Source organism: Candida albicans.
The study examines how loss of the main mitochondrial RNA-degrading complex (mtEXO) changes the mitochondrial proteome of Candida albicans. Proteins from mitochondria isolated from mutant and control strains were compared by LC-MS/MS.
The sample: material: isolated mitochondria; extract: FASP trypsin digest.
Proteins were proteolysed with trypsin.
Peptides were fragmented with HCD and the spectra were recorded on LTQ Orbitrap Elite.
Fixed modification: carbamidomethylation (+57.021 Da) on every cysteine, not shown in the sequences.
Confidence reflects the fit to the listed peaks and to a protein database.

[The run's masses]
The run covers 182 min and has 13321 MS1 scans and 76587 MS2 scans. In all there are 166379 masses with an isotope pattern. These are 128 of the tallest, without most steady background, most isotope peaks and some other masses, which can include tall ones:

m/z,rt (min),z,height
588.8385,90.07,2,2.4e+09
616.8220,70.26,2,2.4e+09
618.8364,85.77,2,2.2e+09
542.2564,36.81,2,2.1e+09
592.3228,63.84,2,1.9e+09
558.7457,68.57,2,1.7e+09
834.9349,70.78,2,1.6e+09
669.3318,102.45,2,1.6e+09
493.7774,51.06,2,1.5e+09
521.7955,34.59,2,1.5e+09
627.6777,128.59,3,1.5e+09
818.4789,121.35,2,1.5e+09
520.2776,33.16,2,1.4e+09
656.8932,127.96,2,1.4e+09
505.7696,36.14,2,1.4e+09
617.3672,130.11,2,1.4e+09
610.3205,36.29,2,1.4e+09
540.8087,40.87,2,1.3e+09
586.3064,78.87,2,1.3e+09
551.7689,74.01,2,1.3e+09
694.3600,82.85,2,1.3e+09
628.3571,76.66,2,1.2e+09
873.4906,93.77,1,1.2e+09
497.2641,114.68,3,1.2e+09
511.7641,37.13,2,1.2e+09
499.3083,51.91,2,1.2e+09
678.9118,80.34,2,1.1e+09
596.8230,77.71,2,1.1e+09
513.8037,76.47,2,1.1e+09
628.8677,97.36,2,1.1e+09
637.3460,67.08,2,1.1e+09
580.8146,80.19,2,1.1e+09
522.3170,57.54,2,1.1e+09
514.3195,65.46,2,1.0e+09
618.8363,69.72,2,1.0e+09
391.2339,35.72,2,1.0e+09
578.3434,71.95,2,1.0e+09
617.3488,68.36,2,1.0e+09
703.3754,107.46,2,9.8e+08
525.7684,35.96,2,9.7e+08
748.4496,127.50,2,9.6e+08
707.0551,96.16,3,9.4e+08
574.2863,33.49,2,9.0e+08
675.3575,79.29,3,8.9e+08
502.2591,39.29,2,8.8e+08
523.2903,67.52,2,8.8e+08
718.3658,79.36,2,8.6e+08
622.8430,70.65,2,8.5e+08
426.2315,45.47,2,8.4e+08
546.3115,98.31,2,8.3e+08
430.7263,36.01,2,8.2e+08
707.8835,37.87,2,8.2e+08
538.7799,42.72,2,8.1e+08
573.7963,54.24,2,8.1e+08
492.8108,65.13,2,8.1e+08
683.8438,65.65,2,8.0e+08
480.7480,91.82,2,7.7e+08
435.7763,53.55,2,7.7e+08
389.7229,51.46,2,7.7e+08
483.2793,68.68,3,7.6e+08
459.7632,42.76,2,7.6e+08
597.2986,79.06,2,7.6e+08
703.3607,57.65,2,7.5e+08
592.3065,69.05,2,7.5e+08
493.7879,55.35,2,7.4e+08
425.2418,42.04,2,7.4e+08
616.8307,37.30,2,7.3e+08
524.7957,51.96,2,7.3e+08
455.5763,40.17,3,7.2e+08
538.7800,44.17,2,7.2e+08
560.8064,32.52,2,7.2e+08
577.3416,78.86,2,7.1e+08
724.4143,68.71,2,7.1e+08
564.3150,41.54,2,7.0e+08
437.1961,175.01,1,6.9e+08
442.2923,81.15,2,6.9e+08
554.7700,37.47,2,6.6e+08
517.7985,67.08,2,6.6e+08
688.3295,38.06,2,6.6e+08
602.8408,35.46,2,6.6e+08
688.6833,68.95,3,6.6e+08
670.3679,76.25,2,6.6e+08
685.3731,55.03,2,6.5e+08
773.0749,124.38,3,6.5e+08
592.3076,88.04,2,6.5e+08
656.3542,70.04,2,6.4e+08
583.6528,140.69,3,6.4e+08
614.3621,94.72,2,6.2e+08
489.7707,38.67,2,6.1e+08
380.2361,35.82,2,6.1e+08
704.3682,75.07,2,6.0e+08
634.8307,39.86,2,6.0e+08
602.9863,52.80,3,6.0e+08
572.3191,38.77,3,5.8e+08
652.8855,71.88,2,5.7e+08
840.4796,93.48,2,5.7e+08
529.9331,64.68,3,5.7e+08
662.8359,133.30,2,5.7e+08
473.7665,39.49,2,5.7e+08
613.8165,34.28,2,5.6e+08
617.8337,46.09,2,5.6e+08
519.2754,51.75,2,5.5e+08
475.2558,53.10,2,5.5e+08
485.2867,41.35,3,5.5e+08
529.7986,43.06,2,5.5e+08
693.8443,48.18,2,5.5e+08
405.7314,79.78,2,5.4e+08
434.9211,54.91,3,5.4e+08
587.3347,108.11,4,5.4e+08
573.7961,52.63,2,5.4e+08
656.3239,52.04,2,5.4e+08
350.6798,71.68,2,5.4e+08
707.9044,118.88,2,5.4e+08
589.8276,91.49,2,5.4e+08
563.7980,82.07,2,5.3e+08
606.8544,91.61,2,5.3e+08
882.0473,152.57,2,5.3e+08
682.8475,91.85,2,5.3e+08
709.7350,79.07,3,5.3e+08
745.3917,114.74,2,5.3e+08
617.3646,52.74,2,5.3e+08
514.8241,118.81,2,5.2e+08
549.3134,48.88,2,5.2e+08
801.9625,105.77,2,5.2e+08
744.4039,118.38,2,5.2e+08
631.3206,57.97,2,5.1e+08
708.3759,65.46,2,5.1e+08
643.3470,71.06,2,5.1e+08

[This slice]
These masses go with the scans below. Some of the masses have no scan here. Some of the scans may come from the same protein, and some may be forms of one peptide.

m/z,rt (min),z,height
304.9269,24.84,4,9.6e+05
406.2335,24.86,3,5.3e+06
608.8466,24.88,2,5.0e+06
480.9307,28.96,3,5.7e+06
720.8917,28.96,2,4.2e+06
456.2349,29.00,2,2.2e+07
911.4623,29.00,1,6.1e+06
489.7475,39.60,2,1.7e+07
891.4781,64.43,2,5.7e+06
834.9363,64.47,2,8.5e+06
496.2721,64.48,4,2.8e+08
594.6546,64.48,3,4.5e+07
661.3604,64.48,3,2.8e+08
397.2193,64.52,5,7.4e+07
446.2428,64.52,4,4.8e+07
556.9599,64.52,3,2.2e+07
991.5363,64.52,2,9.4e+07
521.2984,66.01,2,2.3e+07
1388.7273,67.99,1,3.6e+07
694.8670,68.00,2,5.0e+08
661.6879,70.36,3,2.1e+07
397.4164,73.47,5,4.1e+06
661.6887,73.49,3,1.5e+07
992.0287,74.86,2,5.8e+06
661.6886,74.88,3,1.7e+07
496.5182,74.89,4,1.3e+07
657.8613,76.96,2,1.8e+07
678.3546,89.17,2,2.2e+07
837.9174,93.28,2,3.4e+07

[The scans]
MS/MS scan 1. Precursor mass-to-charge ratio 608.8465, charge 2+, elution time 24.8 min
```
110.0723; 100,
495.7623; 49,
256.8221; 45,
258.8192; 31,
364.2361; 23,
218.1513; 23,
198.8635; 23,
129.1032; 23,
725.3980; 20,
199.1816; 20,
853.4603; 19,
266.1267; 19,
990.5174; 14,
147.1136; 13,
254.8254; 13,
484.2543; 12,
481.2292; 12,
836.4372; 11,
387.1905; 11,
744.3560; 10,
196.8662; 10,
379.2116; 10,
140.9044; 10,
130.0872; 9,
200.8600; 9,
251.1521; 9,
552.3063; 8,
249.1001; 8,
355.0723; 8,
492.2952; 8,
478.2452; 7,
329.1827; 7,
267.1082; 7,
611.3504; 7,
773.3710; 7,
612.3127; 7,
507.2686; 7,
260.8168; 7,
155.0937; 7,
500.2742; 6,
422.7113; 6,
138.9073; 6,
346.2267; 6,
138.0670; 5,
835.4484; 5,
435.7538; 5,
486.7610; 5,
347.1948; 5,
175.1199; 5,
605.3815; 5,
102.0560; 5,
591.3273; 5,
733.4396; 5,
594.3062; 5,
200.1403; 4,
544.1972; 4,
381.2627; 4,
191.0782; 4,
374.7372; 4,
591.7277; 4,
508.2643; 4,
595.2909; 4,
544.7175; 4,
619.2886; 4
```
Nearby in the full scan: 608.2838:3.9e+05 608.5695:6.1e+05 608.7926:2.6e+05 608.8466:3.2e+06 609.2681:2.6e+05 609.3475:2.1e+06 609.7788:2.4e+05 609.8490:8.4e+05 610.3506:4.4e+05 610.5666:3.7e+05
ID: LLHQIQHEAK (prob. 0.99)
Source protein: Dihydrolipoyl dehydrogenase (LPD1, Q59RQ6)
Marked peaks: 102.0560: immonium E; 110.0723: immonium H; 129.1032: y1-H2O+; 130.0872: y1-NH3+; 147.1136: y1+; 199.1816: a2+; 200.1403: y2-H2O+; 218.1513: y2+; 249.1001: internal-HE-H2O; 251.1521: internal-LH; 266.1267: internal-HQ; 267.1082: internal-HE; 329.1827: y3-H2O+; 346.2267: b3-H2O+; 347.1948: y3+; 364.2361: b3+; 379.2116: internal-LHQ; 435.7538: b7++; 484.2543: y4+; 486.7610: y8-H2O++; 492.2952: b4+; 495.7623: y8++; 500.2742: b8++; 507.2686: internal-HQIQ; 552.3063: y9++; 594.3062: y5-H2O+; 595.2909: y5-NH3+; 605.3815: b5+; 612.3127: y5+; 725.3980: y6+; 733.4396: b6+; 835.4484: y7-H2O+; 836.4372: y7-NH3+; 853.4603: y7+; 990.5174: y8+

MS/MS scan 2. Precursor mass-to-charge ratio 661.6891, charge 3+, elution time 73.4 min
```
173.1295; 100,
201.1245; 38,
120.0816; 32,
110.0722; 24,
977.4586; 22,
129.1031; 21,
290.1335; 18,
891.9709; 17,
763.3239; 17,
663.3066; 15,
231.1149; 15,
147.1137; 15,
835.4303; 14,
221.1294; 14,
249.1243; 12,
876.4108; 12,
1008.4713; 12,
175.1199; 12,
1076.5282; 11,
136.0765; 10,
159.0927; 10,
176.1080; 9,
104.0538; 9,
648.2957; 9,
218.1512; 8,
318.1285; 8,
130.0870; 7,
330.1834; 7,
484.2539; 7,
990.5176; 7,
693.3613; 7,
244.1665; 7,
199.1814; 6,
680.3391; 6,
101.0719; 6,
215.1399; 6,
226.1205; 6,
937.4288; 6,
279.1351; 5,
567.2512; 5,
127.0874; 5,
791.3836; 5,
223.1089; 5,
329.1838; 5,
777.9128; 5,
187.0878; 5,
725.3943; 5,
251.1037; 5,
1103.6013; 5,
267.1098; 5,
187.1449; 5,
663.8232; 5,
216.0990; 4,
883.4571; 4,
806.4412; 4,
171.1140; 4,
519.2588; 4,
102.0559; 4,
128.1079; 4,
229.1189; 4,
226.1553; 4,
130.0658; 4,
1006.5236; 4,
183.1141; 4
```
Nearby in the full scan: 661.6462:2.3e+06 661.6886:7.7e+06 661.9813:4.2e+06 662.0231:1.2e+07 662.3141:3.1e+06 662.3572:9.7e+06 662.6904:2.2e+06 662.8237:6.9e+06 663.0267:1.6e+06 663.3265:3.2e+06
Against scan 1, the neutral mass is about 766.37 Da heavier. Recurring here: scan 1's y1+, y2+, y4+, y6+ and y8+. Moved by the same mass, divided by the ion's charge: scan 1's b8++ to 883.4571 (b15++ here).
ID: SLLN(deam)NSHLLHQIQHEAK (prob. 0.90) or SLLNN(deam)SHLLHQIQHEAK (prob. 0.10)
The doubt is over which residue is modified.
Source protein: Dihydrolipoyl dehydrogenase (LPD1, Q59RQ6)
Marked peaks under the best match: 101.0719: immonium Q; 102.0559: immonium E; 110.0722: immonium H; 129.1031: y1-H2O+; 130.0870: y1-NH3+; 147.1137: y1+; 173.1295: a2+; 183.1141: b2-H2O+; 201.1245: b2+; 218.1512: y2+; 329.1838: y3-H2O+; 484.2539: y4+; 725.3943: y6+; 777.9128: y13++; 835.4303: y14++; 883.4571: b15++; 891.9709: y15++; 990.5176: y8+; 1103.6013: y9+

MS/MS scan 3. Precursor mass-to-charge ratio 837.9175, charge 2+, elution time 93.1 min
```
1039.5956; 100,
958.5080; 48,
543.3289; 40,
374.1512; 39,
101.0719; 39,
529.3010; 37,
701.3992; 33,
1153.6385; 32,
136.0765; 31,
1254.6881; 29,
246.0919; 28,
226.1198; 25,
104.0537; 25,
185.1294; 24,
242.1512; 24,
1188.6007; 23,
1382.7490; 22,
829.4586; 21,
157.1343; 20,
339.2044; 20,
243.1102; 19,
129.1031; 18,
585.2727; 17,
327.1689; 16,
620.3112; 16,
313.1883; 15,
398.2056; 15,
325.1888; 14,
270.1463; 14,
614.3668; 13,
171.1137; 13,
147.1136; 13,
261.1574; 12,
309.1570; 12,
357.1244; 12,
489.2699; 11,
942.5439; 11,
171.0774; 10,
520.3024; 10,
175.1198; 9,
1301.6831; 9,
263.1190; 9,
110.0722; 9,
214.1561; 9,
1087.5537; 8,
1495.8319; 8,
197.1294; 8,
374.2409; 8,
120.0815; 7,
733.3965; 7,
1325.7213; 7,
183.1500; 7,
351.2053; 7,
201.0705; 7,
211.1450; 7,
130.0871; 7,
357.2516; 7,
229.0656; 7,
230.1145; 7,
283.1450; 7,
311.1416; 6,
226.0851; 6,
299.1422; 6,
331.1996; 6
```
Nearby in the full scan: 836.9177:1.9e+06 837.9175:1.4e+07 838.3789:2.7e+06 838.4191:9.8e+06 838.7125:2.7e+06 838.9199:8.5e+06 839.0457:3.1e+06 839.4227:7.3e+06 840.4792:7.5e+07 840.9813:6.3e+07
ID: MNQLTEPQIMDLNK (prob. 0.99)
Source protein: Small ribosomal subunit protein uS13m (CAALFM_CR08400CA, Q5A357)
Marked peaks: 101.0719: immonium Q; 104.0537: immonium M; 129.1031: y1-H2O+; 130.0871: y1-NH3+; 147.1136: y1+; 229.0656: b2-NH3+; 246.0919: b2+; 261.1574: y2+; 339.2044: internal-PQI; 357.1244: b3-NH3+; 374.1512: b3+; 374.2409: y3+; 489.2699: y4+; 585.2727: internal-PQIMD; 620.3112: y5+; 733.3965: y6+; 958.5080: y8+; 1087.5537: y9+; 1188.6007: y10+; 1301.6831: y11+

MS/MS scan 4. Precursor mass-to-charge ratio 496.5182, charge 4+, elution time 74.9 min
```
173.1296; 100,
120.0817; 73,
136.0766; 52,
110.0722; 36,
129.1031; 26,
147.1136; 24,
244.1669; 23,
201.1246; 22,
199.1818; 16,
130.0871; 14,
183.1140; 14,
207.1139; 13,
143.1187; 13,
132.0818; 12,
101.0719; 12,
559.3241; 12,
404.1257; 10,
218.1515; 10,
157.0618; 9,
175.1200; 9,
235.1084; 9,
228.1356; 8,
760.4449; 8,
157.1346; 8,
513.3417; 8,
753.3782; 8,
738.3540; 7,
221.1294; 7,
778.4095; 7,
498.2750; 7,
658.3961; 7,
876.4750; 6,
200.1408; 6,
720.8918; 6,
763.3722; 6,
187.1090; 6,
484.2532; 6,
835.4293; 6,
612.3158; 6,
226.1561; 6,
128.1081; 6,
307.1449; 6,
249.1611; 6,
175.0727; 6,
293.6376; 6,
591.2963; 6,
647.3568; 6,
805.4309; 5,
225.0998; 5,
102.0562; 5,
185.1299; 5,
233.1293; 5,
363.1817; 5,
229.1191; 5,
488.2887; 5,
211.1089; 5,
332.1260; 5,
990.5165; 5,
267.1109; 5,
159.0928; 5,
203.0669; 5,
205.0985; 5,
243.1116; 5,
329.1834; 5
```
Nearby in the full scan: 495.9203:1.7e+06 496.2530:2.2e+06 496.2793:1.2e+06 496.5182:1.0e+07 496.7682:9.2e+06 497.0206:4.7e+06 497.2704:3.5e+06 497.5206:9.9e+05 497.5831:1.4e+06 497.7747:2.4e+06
The same neutral mass as scan 2, at another charge. A modification may sit on another residue here, which would move the fragments between the two sites. The peaks in common include scan 2's b2+, y1+, y2+, y4+, y8+ and y14++.
ID: SLLNN(deam)SHLLHQIQHEAK (prob. 0.85) or SLLN(deam)NSHLLHQIQHEAK (prob. 0.15)
The doubt is over which residue is modified.
Source protein: Dihydrolipoyl dehydrogenase (LPD1, Q59RQ6)
Marked peaks under the best match: 101.0719: immonium Q; 102.0562: immonium E; 110.0722: immonium H; 129.1031: y1-H2O+; 130.0871: y1-NH3+; 147.1136: y1+; 173.1296: a2+; 183.1140: b2-H2O+; 200.1408: y2-H2O+; 201.1246: b2+; 218.1515: y2+; 329.1834: y3-H2O+; 484.2532: y4+; 612.3158: y5+; 720.8918: y12++; 778.4095: y13++; 835.4293: y14++; 990.5165: y8+

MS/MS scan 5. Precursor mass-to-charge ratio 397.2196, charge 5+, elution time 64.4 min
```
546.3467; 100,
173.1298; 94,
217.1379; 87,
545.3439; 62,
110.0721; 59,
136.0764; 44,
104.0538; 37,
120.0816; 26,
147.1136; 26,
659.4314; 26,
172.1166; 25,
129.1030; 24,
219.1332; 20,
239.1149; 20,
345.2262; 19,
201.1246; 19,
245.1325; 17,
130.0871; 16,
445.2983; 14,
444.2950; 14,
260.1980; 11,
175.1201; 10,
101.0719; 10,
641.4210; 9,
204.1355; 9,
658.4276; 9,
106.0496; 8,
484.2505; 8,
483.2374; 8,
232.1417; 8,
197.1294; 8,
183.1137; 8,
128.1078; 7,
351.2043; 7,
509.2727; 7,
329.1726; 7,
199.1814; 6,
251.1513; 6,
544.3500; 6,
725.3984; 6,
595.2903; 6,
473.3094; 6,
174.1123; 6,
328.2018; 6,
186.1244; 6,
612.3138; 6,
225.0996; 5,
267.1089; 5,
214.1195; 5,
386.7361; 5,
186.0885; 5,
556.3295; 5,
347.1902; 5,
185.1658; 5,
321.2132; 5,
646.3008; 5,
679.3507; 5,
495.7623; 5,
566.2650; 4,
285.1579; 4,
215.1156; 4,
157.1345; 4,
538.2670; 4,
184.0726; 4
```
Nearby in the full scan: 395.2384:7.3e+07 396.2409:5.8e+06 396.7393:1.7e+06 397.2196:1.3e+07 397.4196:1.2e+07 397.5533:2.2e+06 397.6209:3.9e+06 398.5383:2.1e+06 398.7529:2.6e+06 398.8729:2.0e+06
Relative to scan 4, this peptide measures about 0.98 Da lighter. The peaks in common include scan 4's b2+, y1+, y4+ and y5+.
ID: SLLNNSHLLHQIQHEAK (prob. 0.99)
Source protein: Dihydrolipoyl dehydrogenase (LPD1, Q59RQ6)
Marked peaks: 101.0719: immonium Q; 110.0721: immonium H; 129.1030: y1-H2O+; 130.0871: y1-NH3+; 147.1136: y1+; 173.1298: a2+; 183.1137: b2-H2O+; 201.1246: b2+; 285.1579: y7+++; 484.2505: y4+; 495.7623: y8++; 595.2903: y5-NH3+; 612.3138: y5+; 725.3984: y6+

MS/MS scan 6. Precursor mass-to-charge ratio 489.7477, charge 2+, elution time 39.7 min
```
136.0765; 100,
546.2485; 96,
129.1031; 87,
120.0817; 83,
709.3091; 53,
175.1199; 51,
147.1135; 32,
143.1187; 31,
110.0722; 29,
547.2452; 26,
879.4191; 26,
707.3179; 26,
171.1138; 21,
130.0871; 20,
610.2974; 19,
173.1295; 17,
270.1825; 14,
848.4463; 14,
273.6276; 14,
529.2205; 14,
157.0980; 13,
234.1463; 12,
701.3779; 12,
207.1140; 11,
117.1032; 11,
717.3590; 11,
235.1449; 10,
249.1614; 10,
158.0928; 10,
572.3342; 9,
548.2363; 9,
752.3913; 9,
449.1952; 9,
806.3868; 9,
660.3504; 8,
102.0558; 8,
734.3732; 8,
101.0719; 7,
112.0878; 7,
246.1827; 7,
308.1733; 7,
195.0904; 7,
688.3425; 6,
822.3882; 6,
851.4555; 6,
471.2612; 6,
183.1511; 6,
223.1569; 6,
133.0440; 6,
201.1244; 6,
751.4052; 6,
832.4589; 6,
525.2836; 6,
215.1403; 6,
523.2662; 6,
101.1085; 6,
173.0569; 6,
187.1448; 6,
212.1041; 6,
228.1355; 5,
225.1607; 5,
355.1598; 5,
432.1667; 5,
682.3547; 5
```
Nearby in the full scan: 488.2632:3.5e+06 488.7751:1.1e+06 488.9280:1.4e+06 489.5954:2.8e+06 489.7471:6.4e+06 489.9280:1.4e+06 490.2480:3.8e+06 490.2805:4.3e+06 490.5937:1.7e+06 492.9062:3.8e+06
ID: VGIYPNCR (prob. 0.99)
Source protein: Small ribosomal subunit protein uS13m (CAALFM_CR08400CA, Q5A357)
Marked peaks: 112.0878: immonium R-NH3; 129.1031: a2+; 133.0440: immonium C(cam); 136.0765: immonium Y; 143.1187: internal-GI-CO; 157.0980: b2+; 158.0928: y1-NH3+; 171.1138: internal-GI; 175.1199: y1+; 212.1041: internal-PN; 270.1825: b3+; 273.6276: y4++; 355.1598: y5++; 432.1667: y3-NH3+; 449.1952: y3+; 529.2205: y4-NH3+; 546.2485: y4+; 709.3091: y5+; 879.4191: y7+

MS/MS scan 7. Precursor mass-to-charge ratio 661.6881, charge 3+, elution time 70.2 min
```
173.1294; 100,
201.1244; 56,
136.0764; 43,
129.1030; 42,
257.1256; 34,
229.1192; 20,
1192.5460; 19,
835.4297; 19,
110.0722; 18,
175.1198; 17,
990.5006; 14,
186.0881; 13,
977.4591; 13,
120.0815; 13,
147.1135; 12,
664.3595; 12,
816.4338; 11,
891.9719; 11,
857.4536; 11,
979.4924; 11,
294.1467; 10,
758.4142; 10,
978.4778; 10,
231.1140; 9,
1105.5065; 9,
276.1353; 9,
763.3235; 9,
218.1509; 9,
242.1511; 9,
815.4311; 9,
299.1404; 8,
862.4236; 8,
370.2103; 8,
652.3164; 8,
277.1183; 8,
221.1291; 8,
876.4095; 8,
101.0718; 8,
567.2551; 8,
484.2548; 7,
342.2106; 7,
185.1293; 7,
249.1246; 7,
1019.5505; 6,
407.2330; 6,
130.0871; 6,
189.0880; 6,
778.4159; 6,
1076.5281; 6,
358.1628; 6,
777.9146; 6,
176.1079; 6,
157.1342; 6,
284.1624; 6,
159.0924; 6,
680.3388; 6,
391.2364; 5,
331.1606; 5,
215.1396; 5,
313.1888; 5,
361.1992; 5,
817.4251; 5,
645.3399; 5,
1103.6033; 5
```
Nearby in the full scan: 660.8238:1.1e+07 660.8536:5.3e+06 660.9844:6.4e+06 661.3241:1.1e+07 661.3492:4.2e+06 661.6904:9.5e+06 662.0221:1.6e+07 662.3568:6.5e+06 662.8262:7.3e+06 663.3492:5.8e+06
The same neutral mass as scan 4, at another charge, but 5 min earlier. A modification may sit on another residue here, which would move the fragments between the two sites. Recurring here: scan 4's b2+, y1+, y2+, y4+ and y14++.
ID: SLLN(deam)NSHLLHQIQHEAK (prob. 0.75) or SLLNN(deam)SHLLHQIQHEAK (prob. 0.20)
The doubt is over which residue is modified.
Source protein: Dihydrolipoyl dehydrogenase (LPD1, Q59RQ6)
Marked peaks under the best match: 101.0718: immonium Q; 110.0722: immonium H; 129.1030: y1-H2O+; 130.0871: y1-NH3+; 147.1135: y1+; 173.1294: a2+; 201.1244: b2+; 218.1509: y2+; 370.2103: internal-QIQ; 484.2548: y4+; 777.9146: y13++; 778.4159: y13++ M+1; 835.4297: y14++; 891.9719: y15++; 1103.6033: y9+

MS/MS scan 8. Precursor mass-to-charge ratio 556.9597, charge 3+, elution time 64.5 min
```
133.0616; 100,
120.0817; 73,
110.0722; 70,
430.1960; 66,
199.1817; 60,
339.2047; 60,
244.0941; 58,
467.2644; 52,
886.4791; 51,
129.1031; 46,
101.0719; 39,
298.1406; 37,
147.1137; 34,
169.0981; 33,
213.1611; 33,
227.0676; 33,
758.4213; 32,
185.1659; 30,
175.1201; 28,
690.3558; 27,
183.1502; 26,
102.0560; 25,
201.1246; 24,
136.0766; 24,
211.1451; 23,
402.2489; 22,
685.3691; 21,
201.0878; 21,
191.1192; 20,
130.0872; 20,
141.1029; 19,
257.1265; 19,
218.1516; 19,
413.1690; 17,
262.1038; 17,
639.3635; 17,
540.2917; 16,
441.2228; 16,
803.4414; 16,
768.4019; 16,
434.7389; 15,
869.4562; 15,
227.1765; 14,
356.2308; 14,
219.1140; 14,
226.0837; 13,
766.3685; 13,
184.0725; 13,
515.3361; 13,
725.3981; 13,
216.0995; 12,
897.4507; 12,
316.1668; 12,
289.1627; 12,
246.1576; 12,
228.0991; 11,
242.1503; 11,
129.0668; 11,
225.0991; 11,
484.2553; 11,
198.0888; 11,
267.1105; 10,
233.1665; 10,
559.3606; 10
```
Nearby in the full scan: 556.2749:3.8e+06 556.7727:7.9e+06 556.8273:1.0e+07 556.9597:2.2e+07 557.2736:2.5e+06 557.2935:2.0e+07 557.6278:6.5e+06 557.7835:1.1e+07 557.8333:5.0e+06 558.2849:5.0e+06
Relative to scan 5, the neutral mass is about 313.20 Da lighter. The two peak together, so the shorter may have broken off the longer in the ion source. The peaks in common include scan 5's y1+, y4+ and y6+.
ID: NNSHLLHQIQHEAK (prob. 0.55)
Source protein: Dihydrolipoyl dehydrogenase (LPD1, Q59RQ6), if the peptide is right
Marked peaks: 101.0719: immonium Q; 102.0560: immonium E; 110.0722: immonium H; 129.1031: y1-H2O+; 130.0872: y1-NH3+; 147.1137: y1+; 201.1246: y2-NH3+; 218.1516: y2+; 298.1406: y5-NH3++; 484.2553: y4+; 725.3981: y6+

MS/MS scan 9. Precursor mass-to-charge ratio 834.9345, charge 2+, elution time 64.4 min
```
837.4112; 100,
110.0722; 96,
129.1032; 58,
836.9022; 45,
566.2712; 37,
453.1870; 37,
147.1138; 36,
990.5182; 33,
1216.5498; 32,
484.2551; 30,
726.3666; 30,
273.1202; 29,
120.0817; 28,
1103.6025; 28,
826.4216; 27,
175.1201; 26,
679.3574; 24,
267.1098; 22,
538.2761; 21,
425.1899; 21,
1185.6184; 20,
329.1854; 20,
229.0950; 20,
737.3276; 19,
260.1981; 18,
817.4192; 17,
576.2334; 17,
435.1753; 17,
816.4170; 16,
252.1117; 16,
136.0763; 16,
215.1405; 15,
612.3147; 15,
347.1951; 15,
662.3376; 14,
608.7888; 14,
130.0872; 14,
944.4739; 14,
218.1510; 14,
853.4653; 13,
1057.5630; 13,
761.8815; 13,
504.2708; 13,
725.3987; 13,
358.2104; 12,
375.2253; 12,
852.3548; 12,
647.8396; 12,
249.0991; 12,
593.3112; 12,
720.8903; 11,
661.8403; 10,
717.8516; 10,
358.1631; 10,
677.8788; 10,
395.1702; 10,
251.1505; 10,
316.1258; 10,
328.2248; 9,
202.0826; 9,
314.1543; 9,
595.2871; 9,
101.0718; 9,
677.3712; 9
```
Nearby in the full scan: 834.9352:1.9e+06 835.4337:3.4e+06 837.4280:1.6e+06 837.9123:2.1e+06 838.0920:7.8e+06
Relative to scan 5, this peptide measures about 313.21 Da lighter. Recurring here: that scan's y1+, y4+, y5+ and y6+.
ID: NNSHLLHQIQHEAK (prob. 0.99)
Source protein: Dihydrolipoyl dehydrogenase (LPD1, Q59RQ6)
Marked peaks: 101.0718: immonium Q; 110.0722: immonium H; 129.1032: y1-H2O+; 130.0872: y1-NH3+; 147.1138: y1+; 202.0826: internal-NS; 218.1510: y2+; 229.0950: b2+; 249.0991: internal-HE-H2O; 251.1505: internal-HL; 267.1098: internal-HE; 316.1258: b3+; 329.1854: y3-H2O+; 347.1951: y3+; 395.1702: internal-QHE; 425.1899: a4+; 435.1753: b4-H2O+; 453.1870: b4+; 484.2551: y4+; 538.2761: a5+; 566.2712: b5+; 593.3112: b10++; 595.2871: y5-NH3+; 612.3147: y5+; 661.8403: b11++; 662.3376: b11++ M+1; 677.3712: y11++; 677.8788: y11++ M+1; 679.3574: b6+; 717.8516: b12-NH3++; 720.8903: y12++; 725.3987: y6+; 726.3666: b12++; 761.8815: b13++; 816.4170: b7+; 817.4192: b7+ M+1; 826.4216: prec-NH3++; 853.4653: y7+; 944.4739: b8+; 990.5182: y8+; 1057.5630: b9+; 1103.6025: y9+; 1185.6184: b10+

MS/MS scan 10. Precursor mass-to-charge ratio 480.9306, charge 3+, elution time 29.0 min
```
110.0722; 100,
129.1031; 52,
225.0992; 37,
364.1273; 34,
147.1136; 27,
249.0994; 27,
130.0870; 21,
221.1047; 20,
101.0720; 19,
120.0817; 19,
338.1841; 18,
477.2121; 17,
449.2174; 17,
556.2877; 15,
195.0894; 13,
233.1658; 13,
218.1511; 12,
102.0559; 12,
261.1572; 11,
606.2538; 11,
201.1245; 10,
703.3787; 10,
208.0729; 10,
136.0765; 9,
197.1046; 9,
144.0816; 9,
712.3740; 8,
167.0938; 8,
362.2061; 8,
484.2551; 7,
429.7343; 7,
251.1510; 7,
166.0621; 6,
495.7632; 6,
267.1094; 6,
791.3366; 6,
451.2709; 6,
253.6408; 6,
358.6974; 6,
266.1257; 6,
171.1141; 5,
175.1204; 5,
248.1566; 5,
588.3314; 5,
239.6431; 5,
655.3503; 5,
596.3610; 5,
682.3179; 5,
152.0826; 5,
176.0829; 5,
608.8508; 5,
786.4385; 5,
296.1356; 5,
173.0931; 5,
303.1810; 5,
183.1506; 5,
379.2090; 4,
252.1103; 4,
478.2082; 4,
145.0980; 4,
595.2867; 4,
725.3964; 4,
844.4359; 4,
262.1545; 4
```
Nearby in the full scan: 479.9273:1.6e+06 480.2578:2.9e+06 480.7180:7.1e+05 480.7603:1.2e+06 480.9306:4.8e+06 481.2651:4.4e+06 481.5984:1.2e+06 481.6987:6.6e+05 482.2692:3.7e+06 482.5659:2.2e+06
Compared with scan 1, the neutral mass is about 224.09 Da heavier. Shared peaks include that scan's y1+, y2+, y4+, y6+ and y8++. Shifted by that mass: that scan's b3+ to 588.3314 (b5+ here).
ID: SHLLHQIQHEAK (prob. 0.99)
Source protein: Dihydrolipoyl dehydrogenase (LPD1, Q59RQ6)
Marked peaks: 101.0720: immonium Q; 102.0559: immonium E; 110.0722: immonium H; 129.1031: y1-H2O+; 130.0870: y1-NH3+; 147.1136: y1+; 197.1046: a2+; 201.1245: y2-NH3+; 218.1511: y2+; 225.0992: b2+; 338.1841: b3+; 358.6974: b6++; 379.2090: internal-LHQ; 451.2709: b4+; 484.2551: y4+; 495.7632: y8++; 588.3314: b5+; 595.2867: y5-NH3+; 608.8508: y10++; 725.3964: y6+

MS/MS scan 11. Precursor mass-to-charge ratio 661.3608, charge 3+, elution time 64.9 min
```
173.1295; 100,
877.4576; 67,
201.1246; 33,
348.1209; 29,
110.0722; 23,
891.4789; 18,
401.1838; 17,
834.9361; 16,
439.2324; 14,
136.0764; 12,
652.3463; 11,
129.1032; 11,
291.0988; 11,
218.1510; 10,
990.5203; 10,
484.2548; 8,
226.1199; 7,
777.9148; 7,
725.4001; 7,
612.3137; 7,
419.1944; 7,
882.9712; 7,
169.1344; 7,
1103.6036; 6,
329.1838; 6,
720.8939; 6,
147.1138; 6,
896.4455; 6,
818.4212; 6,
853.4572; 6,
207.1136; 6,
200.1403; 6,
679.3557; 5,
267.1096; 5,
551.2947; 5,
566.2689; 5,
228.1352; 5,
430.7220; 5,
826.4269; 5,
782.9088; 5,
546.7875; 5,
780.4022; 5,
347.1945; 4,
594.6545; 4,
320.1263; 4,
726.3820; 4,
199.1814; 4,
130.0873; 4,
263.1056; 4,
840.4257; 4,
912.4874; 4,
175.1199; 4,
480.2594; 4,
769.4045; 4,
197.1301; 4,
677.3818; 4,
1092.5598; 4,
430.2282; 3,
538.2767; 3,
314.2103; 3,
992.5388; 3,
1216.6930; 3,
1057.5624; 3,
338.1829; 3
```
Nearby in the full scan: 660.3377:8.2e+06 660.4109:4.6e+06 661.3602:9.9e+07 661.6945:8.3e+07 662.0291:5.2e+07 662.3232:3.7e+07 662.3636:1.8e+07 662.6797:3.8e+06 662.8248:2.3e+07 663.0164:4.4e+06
The same neutral mass as scan 5, at another charge. Shared peaks include scan 5's b2+, y1+, y4+, y5+ and y6+.
ID: SLLNNSHLLHQIQHEAK (prob. 0.99)
Source protein: Dihydrolipoyl dehydrogenase (LPD1, Q59RQ6)
Marked peaks: 110.0722: immonium H; 129.1032: y1-H2O+; 130.0873: y1-NH3+; 147.1138: y1+; 173.1295: a2+; 200.1403: y2-H2O+; 201.1246: b2+; 218.1510: y2+; 228.1352: internal-LN; 267.1096: internal-HE; 314.2103: b3+; 329.1838: y3-H2O+; 338.1829: internal-SHL; 347.1945: y3+; 484.2548: y4+; 594.6545: y15+++; 612.3137: y5+; 677.3818: y11++; 720.8939: y12++; 725.4001: y6+; 769.4045: y13-NH3++; 777.9148: y13++; 826.4269: y14-NH3++; 834.9361: y14++; 853.4572: y7+; 882.9712: b15++; 891.4789: y15++; 990.5203: y8+; 1103.6036: y9+; 1216.6930: y10+

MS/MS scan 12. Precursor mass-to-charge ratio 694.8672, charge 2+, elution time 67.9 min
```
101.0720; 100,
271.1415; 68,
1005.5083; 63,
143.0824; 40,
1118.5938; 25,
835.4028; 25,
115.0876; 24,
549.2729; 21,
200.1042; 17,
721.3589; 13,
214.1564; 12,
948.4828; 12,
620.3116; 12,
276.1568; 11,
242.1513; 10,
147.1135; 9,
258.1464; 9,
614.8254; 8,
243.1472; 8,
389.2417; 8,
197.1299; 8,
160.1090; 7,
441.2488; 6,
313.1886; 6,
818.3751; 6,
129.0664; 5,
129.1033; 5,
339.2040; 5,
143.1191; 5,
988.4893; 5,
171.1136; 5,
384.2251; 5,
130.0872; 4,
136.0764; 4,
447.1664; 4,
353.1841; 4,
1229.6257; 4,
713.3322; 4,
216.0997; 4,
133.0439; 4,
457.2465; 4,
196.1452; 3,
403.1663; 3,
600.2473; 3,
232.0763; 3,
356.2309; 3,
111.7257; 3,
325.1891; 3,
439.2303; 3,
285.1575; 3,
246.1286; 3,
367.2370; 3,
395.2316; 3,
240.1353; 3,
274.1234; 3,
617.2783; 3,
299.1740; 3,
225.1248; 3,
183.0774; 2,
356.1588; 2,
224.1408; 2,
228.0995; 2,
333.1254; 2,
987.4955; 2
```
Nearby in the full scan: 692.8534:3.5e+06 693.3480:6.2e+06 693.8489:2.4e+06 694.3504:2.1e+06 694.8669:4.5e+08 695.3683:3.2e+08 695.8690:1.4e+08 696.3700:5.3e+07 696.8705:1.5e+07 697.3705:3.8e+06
ID: AAQLGLNTACIEK (prob. 0.99)
Source protein: Dihydrolipoyl dehydrogenase (LPD1, Q59RQ6)
Marked peaks: 101.0720: immonium Q; 115.0876: a2+; 129.1033: y1-H2O+; 130.0872: y1-NH3+; 133.0439: immonium C(cam); 143.0824: b2+; 143.1191: internal-LG-CO; 147.1135: y1+; 171.1136: internal-LG; 200.1042: internal-AQ; 214.1564: internal-QL-CO; 216.0997: internal-NT; 232.0763: internal-AC; 242.1513: internal-QL; 243.1472: a3+; 246.1286: internal-CI-CO; 258.1464: y2-H2O+; 271.1415: b3+; 274.1234: internal-CI; 276.1568: y2+; 285.1575: internal-GLN; 299.1740: internal-QLG; 313.1886: internal-AQL; 333.1254: internal-TAC; 356.2309: a4+; 384.2251: b4+; 389.2417: y3+; 403.1663: internal-CIE; 441.2488: b5+; 447.1664: internal-NTAC; 549.2729: y4+; 614.8254: y11-H2O++; 620.3116: y5+; 721.3589: y6+; 818.3751: y7-NH3+; 835.4028: y7+; 948.4828: y8+; 987.4955: y9-H2O+; 988.4893: y9-NH3+; 1005.5083: y9+; 1118.5938: y10+; 1229.6257: y11-NH3+

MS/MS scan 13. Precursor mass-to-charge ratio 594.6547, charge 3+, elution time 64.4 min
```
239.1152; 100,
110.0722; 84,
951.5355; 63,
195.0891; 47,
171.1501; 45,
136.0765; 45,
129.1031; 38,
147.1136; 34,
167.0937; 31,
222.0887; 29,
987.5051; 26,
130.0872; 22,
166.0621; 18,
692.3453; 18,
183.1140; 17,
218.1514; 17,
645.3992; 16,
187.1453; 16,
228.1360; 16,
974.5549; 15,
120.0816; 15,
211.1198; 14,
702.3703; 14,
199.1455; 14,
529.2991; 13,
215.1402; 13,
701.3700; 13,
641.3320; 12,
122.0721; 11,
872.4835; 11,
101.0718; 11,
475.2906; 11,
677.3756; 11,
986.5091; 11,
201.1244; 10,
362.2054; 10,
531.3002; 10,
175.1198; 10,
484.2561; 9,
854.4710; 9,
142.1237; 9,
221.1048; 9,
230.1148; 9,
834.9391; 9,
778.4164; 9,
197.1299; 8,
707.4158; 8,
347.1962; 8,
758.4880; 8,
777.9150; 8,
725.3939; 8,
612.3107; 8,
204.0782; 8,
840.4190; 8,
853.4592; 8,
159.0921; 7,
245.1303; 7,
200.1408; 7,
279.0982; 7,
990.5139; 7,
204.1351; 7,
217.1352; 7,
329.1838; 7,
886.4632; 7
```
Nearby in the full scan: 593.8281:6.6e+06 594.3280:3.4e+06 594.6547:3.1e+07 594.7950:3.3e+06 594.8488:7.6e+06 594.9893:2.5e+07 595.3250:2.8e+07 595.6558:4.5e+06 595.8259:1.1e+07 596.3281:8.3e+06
Compared with scan 9, the neutral mass is about 113.09 Da heavier. The two peak together, so the shorter may have broken off the longer in the ion source. Recurring here: scan 9's y2+, y3+, y4+, y5+, y6+, y7+, y8+ and y11++.
ID: LNNSHLLHQIQHEAK (prob. 0.99)
Source protein: Dihydrolipoyl dehydrogenase (LPD1, Q59RQ6)
Marked peaks: 101.0718: immonium Q; 110.0722: immonium H; 129.1031: y1-H2O+; 130.0872: y1-NH3+; 147.1136: y1+; 200.1408: a2+; 201.1244: y2-NH3+; 218.1514: y2+; 228.1360: b2+; 329.1838: y3-H2O+; 347.1962: y3+; 484.2561: y4+; 612.3107: y5+; 677.3756: y11++; 725.3939: y6+; 777.9150: y13++; 778.4164: y13++ M+1; 834.9391: y14++; 853.4592: y7+; 990.5139: y8+

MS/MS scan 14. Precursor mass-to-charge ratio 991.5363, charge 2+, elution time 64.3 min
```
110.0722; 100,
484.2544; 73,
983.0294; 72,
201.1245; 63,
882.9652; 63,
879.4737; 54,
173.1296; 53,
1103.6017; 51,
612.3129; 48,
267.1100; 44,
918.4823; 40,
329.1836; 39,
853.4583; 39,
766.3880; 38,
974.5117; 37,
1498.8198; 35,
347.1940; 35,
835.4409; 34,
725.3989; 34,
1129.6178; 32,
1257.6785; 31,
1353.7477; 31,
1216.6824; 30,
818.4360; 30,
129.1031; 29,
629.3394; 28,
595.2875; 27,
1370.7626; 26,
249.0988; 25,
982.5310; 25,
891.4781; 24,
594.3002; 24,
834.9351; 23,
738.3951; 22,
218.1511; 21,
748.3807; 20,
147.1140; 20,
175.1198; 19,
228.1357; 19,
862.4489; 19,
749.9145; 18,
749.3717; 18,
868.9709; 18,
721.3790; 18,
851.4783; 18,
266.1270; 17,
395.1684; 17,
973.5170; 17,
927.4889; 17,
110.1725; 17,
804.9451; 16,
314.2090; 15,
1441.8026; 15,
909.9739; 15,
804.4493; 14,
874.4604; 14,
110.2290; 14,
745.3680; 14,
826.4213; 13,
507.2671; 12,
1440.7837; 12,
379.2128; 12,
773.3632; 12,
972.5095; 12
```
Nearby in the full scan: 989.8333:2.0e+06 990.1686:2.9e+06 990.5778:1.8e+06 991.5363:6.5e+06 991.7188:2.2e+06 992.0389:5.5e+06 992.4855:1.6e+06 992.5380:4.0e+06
Same neutral mass as scan 11, at another charge. The peaks in common include scan 11's y4+, y5+, y6+, y7+, y9+, y10+, y14++ and y15++.
ID: SLLNNSHLLHQIQHEAK (prob. 0.99)
Source protein: Dihydrolipoyl dehydrogenase (LPD1, Q59RQ6)
Marked peaks: 110.0722: immonium H; 129.1031: y1-H2O+; 147.1140: y1+; 173.1296: a2+; 201.1245: b2+; 218.1511: y2+; 228.1357: internal-LN; 249.0988: internal-HE-H2O; 266.1270: internal-HQ; 267.1100: internal-HE; 314.2090: b3+; 329.1836: y3-H2O+; 347.1940: y3+; 379.2128: internal-LHQ; 395.1684: internal-QHE; 484.2544: y4+; 507.2671: internal-HQIQ; 594.3002: y5-H2O+; 595.2875: y5-NH3+; 612.3129: y5+; 629.3394: b11++; 725.3989: y6+; 738.3951: a7+; 748.3807: b7-H2O+; 749.9145: b13++; 766.3880: b7+; 818.4360: b14++; 826.4213: y14-NH3++; 834.9351: y14++; 835.4409: y7-H2O+; 851.4783: a8+; 853.4583: y7+; 862.4489: b8-NH3+; 874.4604: b15-NH3++; 879.4737: b8+; 882.9652: b15++; 891.4781: y15++; 909.9739: b16-NH3++; 918.4823: b16++; 972.5095: y8-H2O+; 982.5310: prec-H2O++; 983.0294: prec-NH3++; 1103.6017: y9+; 1129.6178: b10+; 1216.6824: y10+; 1257.6785: b11+; 1353.7477: y11+; 1370.7626: b12+; 1440.7837: y12+; 1498.8198: b13+

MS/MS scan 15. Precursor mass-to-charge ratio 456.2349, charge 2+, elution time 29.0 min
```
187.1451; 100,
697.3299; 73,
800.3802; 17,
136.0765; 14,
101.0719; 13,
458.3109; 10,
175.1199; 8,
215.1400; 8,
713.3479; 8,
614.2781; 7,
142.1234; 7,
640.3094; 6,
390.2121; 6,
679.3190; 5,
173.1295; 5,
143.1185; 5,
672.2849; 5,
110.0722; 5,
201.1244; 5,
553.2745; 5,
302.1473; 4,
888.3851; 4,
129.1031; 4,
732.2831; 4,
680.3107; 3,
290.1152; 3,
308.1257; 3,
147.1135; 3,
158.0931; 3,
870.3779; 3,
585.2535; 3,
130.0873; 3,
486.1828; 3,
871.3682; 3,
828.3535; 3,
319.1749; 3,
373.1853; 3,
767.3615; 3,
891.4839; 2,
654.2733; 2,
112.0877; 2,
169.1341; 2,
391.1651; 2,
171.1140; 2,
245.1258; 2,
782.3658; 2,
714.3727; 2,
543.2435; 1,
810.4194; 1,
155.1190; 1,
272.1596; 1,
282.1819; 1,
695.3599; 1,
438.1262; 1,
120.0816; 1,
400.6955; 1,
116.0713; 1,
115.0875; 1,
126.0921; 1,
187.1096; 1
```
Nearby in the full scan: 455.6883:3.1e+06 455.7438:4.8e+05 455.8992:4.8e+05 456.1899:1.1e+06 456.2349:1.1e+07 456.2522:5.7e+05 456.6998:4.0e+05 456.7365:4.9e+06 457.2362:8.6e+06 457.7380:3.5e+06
ID: TIGSYAGSR (prob. 0.99)
Source protein: Small ribosomal subunit protein uS13m (CAALFM_CR08400CA, Q5A357)
Marked peaks: 112.0877: immonium R-NH3; 136.0765: immonium Y; 143.1185: internal-IG-CO; 158.0931: y1-NH3+; 171.1140: internal-IG; 175.1199: y1+; 187.1451: a2+; 215.1400: b2+; 245.1258: y2-NH3+; 272.1596: b3+; 290.1152: internal-GSY-H2O; 302.1473: y3-NH3+; 308.1257: internal-GSY; 319.1749: y3+; 373.1853: y4-NH3+; 390.2121: y4+; 553.2745: y5+; 640.3094: y6+; 679.3190: y7-H2O+; 680.3107: y7-NH3+; 697.3299: y7+; 810.4194: y8+

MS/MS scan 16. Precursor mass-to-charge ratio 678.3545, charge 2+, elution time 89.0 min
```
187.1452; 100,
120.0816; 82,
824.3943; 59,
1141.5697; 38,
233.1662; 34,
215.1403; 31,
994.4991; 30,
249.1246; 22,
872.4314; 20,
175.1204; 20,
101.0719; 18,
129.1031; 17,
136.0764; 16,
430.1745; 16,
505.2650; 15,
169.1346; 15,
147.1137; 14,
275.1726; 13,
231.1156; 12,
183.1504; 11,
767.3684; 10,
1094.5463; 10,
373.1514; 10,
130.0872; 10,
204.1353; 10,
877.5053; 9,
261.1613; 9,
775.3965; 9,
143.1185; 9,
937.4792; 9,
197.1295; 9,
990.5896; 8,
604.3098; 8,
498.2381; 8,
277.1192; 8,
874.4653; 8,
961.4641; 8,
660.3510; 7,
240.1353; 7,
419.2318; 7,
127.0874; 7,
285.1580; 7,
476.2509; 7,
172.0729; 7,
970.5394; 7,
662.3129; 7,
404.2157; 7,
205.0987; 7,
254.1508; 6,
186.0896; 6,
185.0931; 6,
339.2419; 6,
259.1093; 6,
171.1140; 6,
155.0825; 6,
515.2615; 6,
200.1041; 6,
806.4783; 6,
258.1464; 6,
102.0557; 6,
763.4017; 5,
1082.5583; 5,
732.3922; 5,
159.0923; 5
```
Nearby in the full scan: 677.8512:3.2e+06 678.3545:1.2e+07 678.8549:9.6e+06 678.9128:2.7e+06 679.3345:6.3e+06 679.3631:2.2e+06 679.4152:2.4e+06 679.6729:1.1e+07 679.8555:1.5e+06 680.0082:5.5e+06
ID: TIFGIGYQTAER (prob. 0.99)
Source protein: Small ribosomal subunit protein uS13m (CAALFM_CR08400CA, Q5A357)
Marked peaks: 101.0719: immonium Q; 102.0557: immonium E; 120.0816: immonium F; 136.0764: immonium Y; 143.1185: internal-GI-CO; 171.1140: internal-GI; 175.1204: y1+; 187.1452: a2+; 197.1295: b2-H2O+; 205.0987: internal-FG; 215.1403: b2+; 233.1662: internal-IF-CO; 261.1613: internal-IF; 419.2318: b4+; 476.2509: y4+; 604.3098: y5+; 767.3684: y6+; 824.3943: y7+; 937.4792: y8+; 994.4991: y9+; 1141.5697: y10+

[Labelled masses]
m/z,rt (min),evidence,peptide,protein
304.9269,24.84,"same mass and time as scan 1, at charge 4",LLHQIQHEAK,LPD1
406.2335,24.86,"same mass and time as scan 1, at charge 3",LLHQIQHEAK,LPD1
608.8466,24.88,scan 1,LLHQIQHEAK,LPD1
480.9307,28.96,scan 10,SHLLHQIQHEAK,LPD1
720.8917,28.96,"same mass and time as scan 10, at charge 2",SHLLHQIQHEAK,LPD1
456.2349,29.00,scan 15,TIGSYAGSR,Small ribosomal subunit protein uS13m (Q5A357)
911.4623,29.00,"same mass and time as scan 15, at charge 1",TIGSYAGSR,Small ribosomal subunit protein uS13m (Q5A357)
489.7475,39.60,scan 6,VGIYPNCR,Small ribosomal subunit protein uS13m (Q5A357)
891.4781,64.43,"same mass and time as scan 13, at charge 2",LNNSHLLHQIQHEAK,LPD1
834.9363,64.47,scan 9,NNSHLLHQIQHEAK,LPD1
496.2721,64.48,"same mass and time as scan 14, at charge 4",SLLNNSHLLHQIQHEAK,LPD1
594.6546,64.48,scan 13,LNNSHLLHQIQHEAK,LPD1
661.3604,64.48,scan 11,SLLNNSHLLHQIQHEAK,LPD1
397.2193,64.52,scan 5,SLLNNSHLLHQIQHEAK,LPD1
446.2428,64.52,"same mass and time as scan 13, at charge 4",LNNSHLLHQIQHEAK,LPD1
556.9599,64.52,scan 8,NNSHLLHQIQHEAK (uncertain),"LPD1, if the peptide is right"
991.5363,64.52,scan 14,SLLNNSHLLHQIQHEAK,LPD1
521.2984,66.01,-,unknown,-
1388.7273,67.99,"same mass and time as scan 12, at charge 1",AAQLGLNTACIEK,LPD1
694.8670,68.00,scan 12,AAQLGLNTACIEK,LPD1
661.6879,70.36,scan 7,SLLN(deam)NSHLLHQIQHEAK (site uncertain),LPD1
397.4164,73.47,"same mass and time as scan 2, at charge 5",SLLN(deam)NSHLLHQIQHEAK (site uncertain),LPD1
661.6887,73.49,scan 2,SLLN(deam)NSHLLHQIQHEAK (site uncertain),LPD1
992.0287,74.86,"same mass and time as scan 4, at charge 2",SLLNN(deam)SHLLHQIQHEAK (site uncertain),LPD1
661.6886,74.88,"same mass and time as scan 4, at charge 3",SLLNN(deam)SHLLHQIQHEAK (site uncertain),LPD1
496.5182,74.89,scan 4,SLLNN(deam)SHLLHQIQHEAK (site uncertain),LPD1
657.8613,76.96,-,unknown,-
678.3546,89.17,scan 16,TIFGIGYQTAER,Small ribosomal subunit protein uS13m (Q5A357)
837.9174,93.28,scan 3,MNQLTEPQIMDLNK,Small ribosomal subunit protein uS13m (Q5A357)

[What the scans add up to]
- Scans 1, 2, 4, 5, 7, 9, 10, 11, 12, 13 and 14: 6 peptides of Dihydrolipoyl dehydrogenase (LPD1, Q59RQ6). These scans cover residues 44-56 and 74-90 of its 491 residues. Scan 8 may belong here too.
- Scans 3, 6, 15 and 16: 4 peptides of Small ribosomal subunit protein uS13m (CAALFM_CR08400CA, Q5A357). These scans cover residues 23-34, 39-60 and 84-92 of its 122 residues.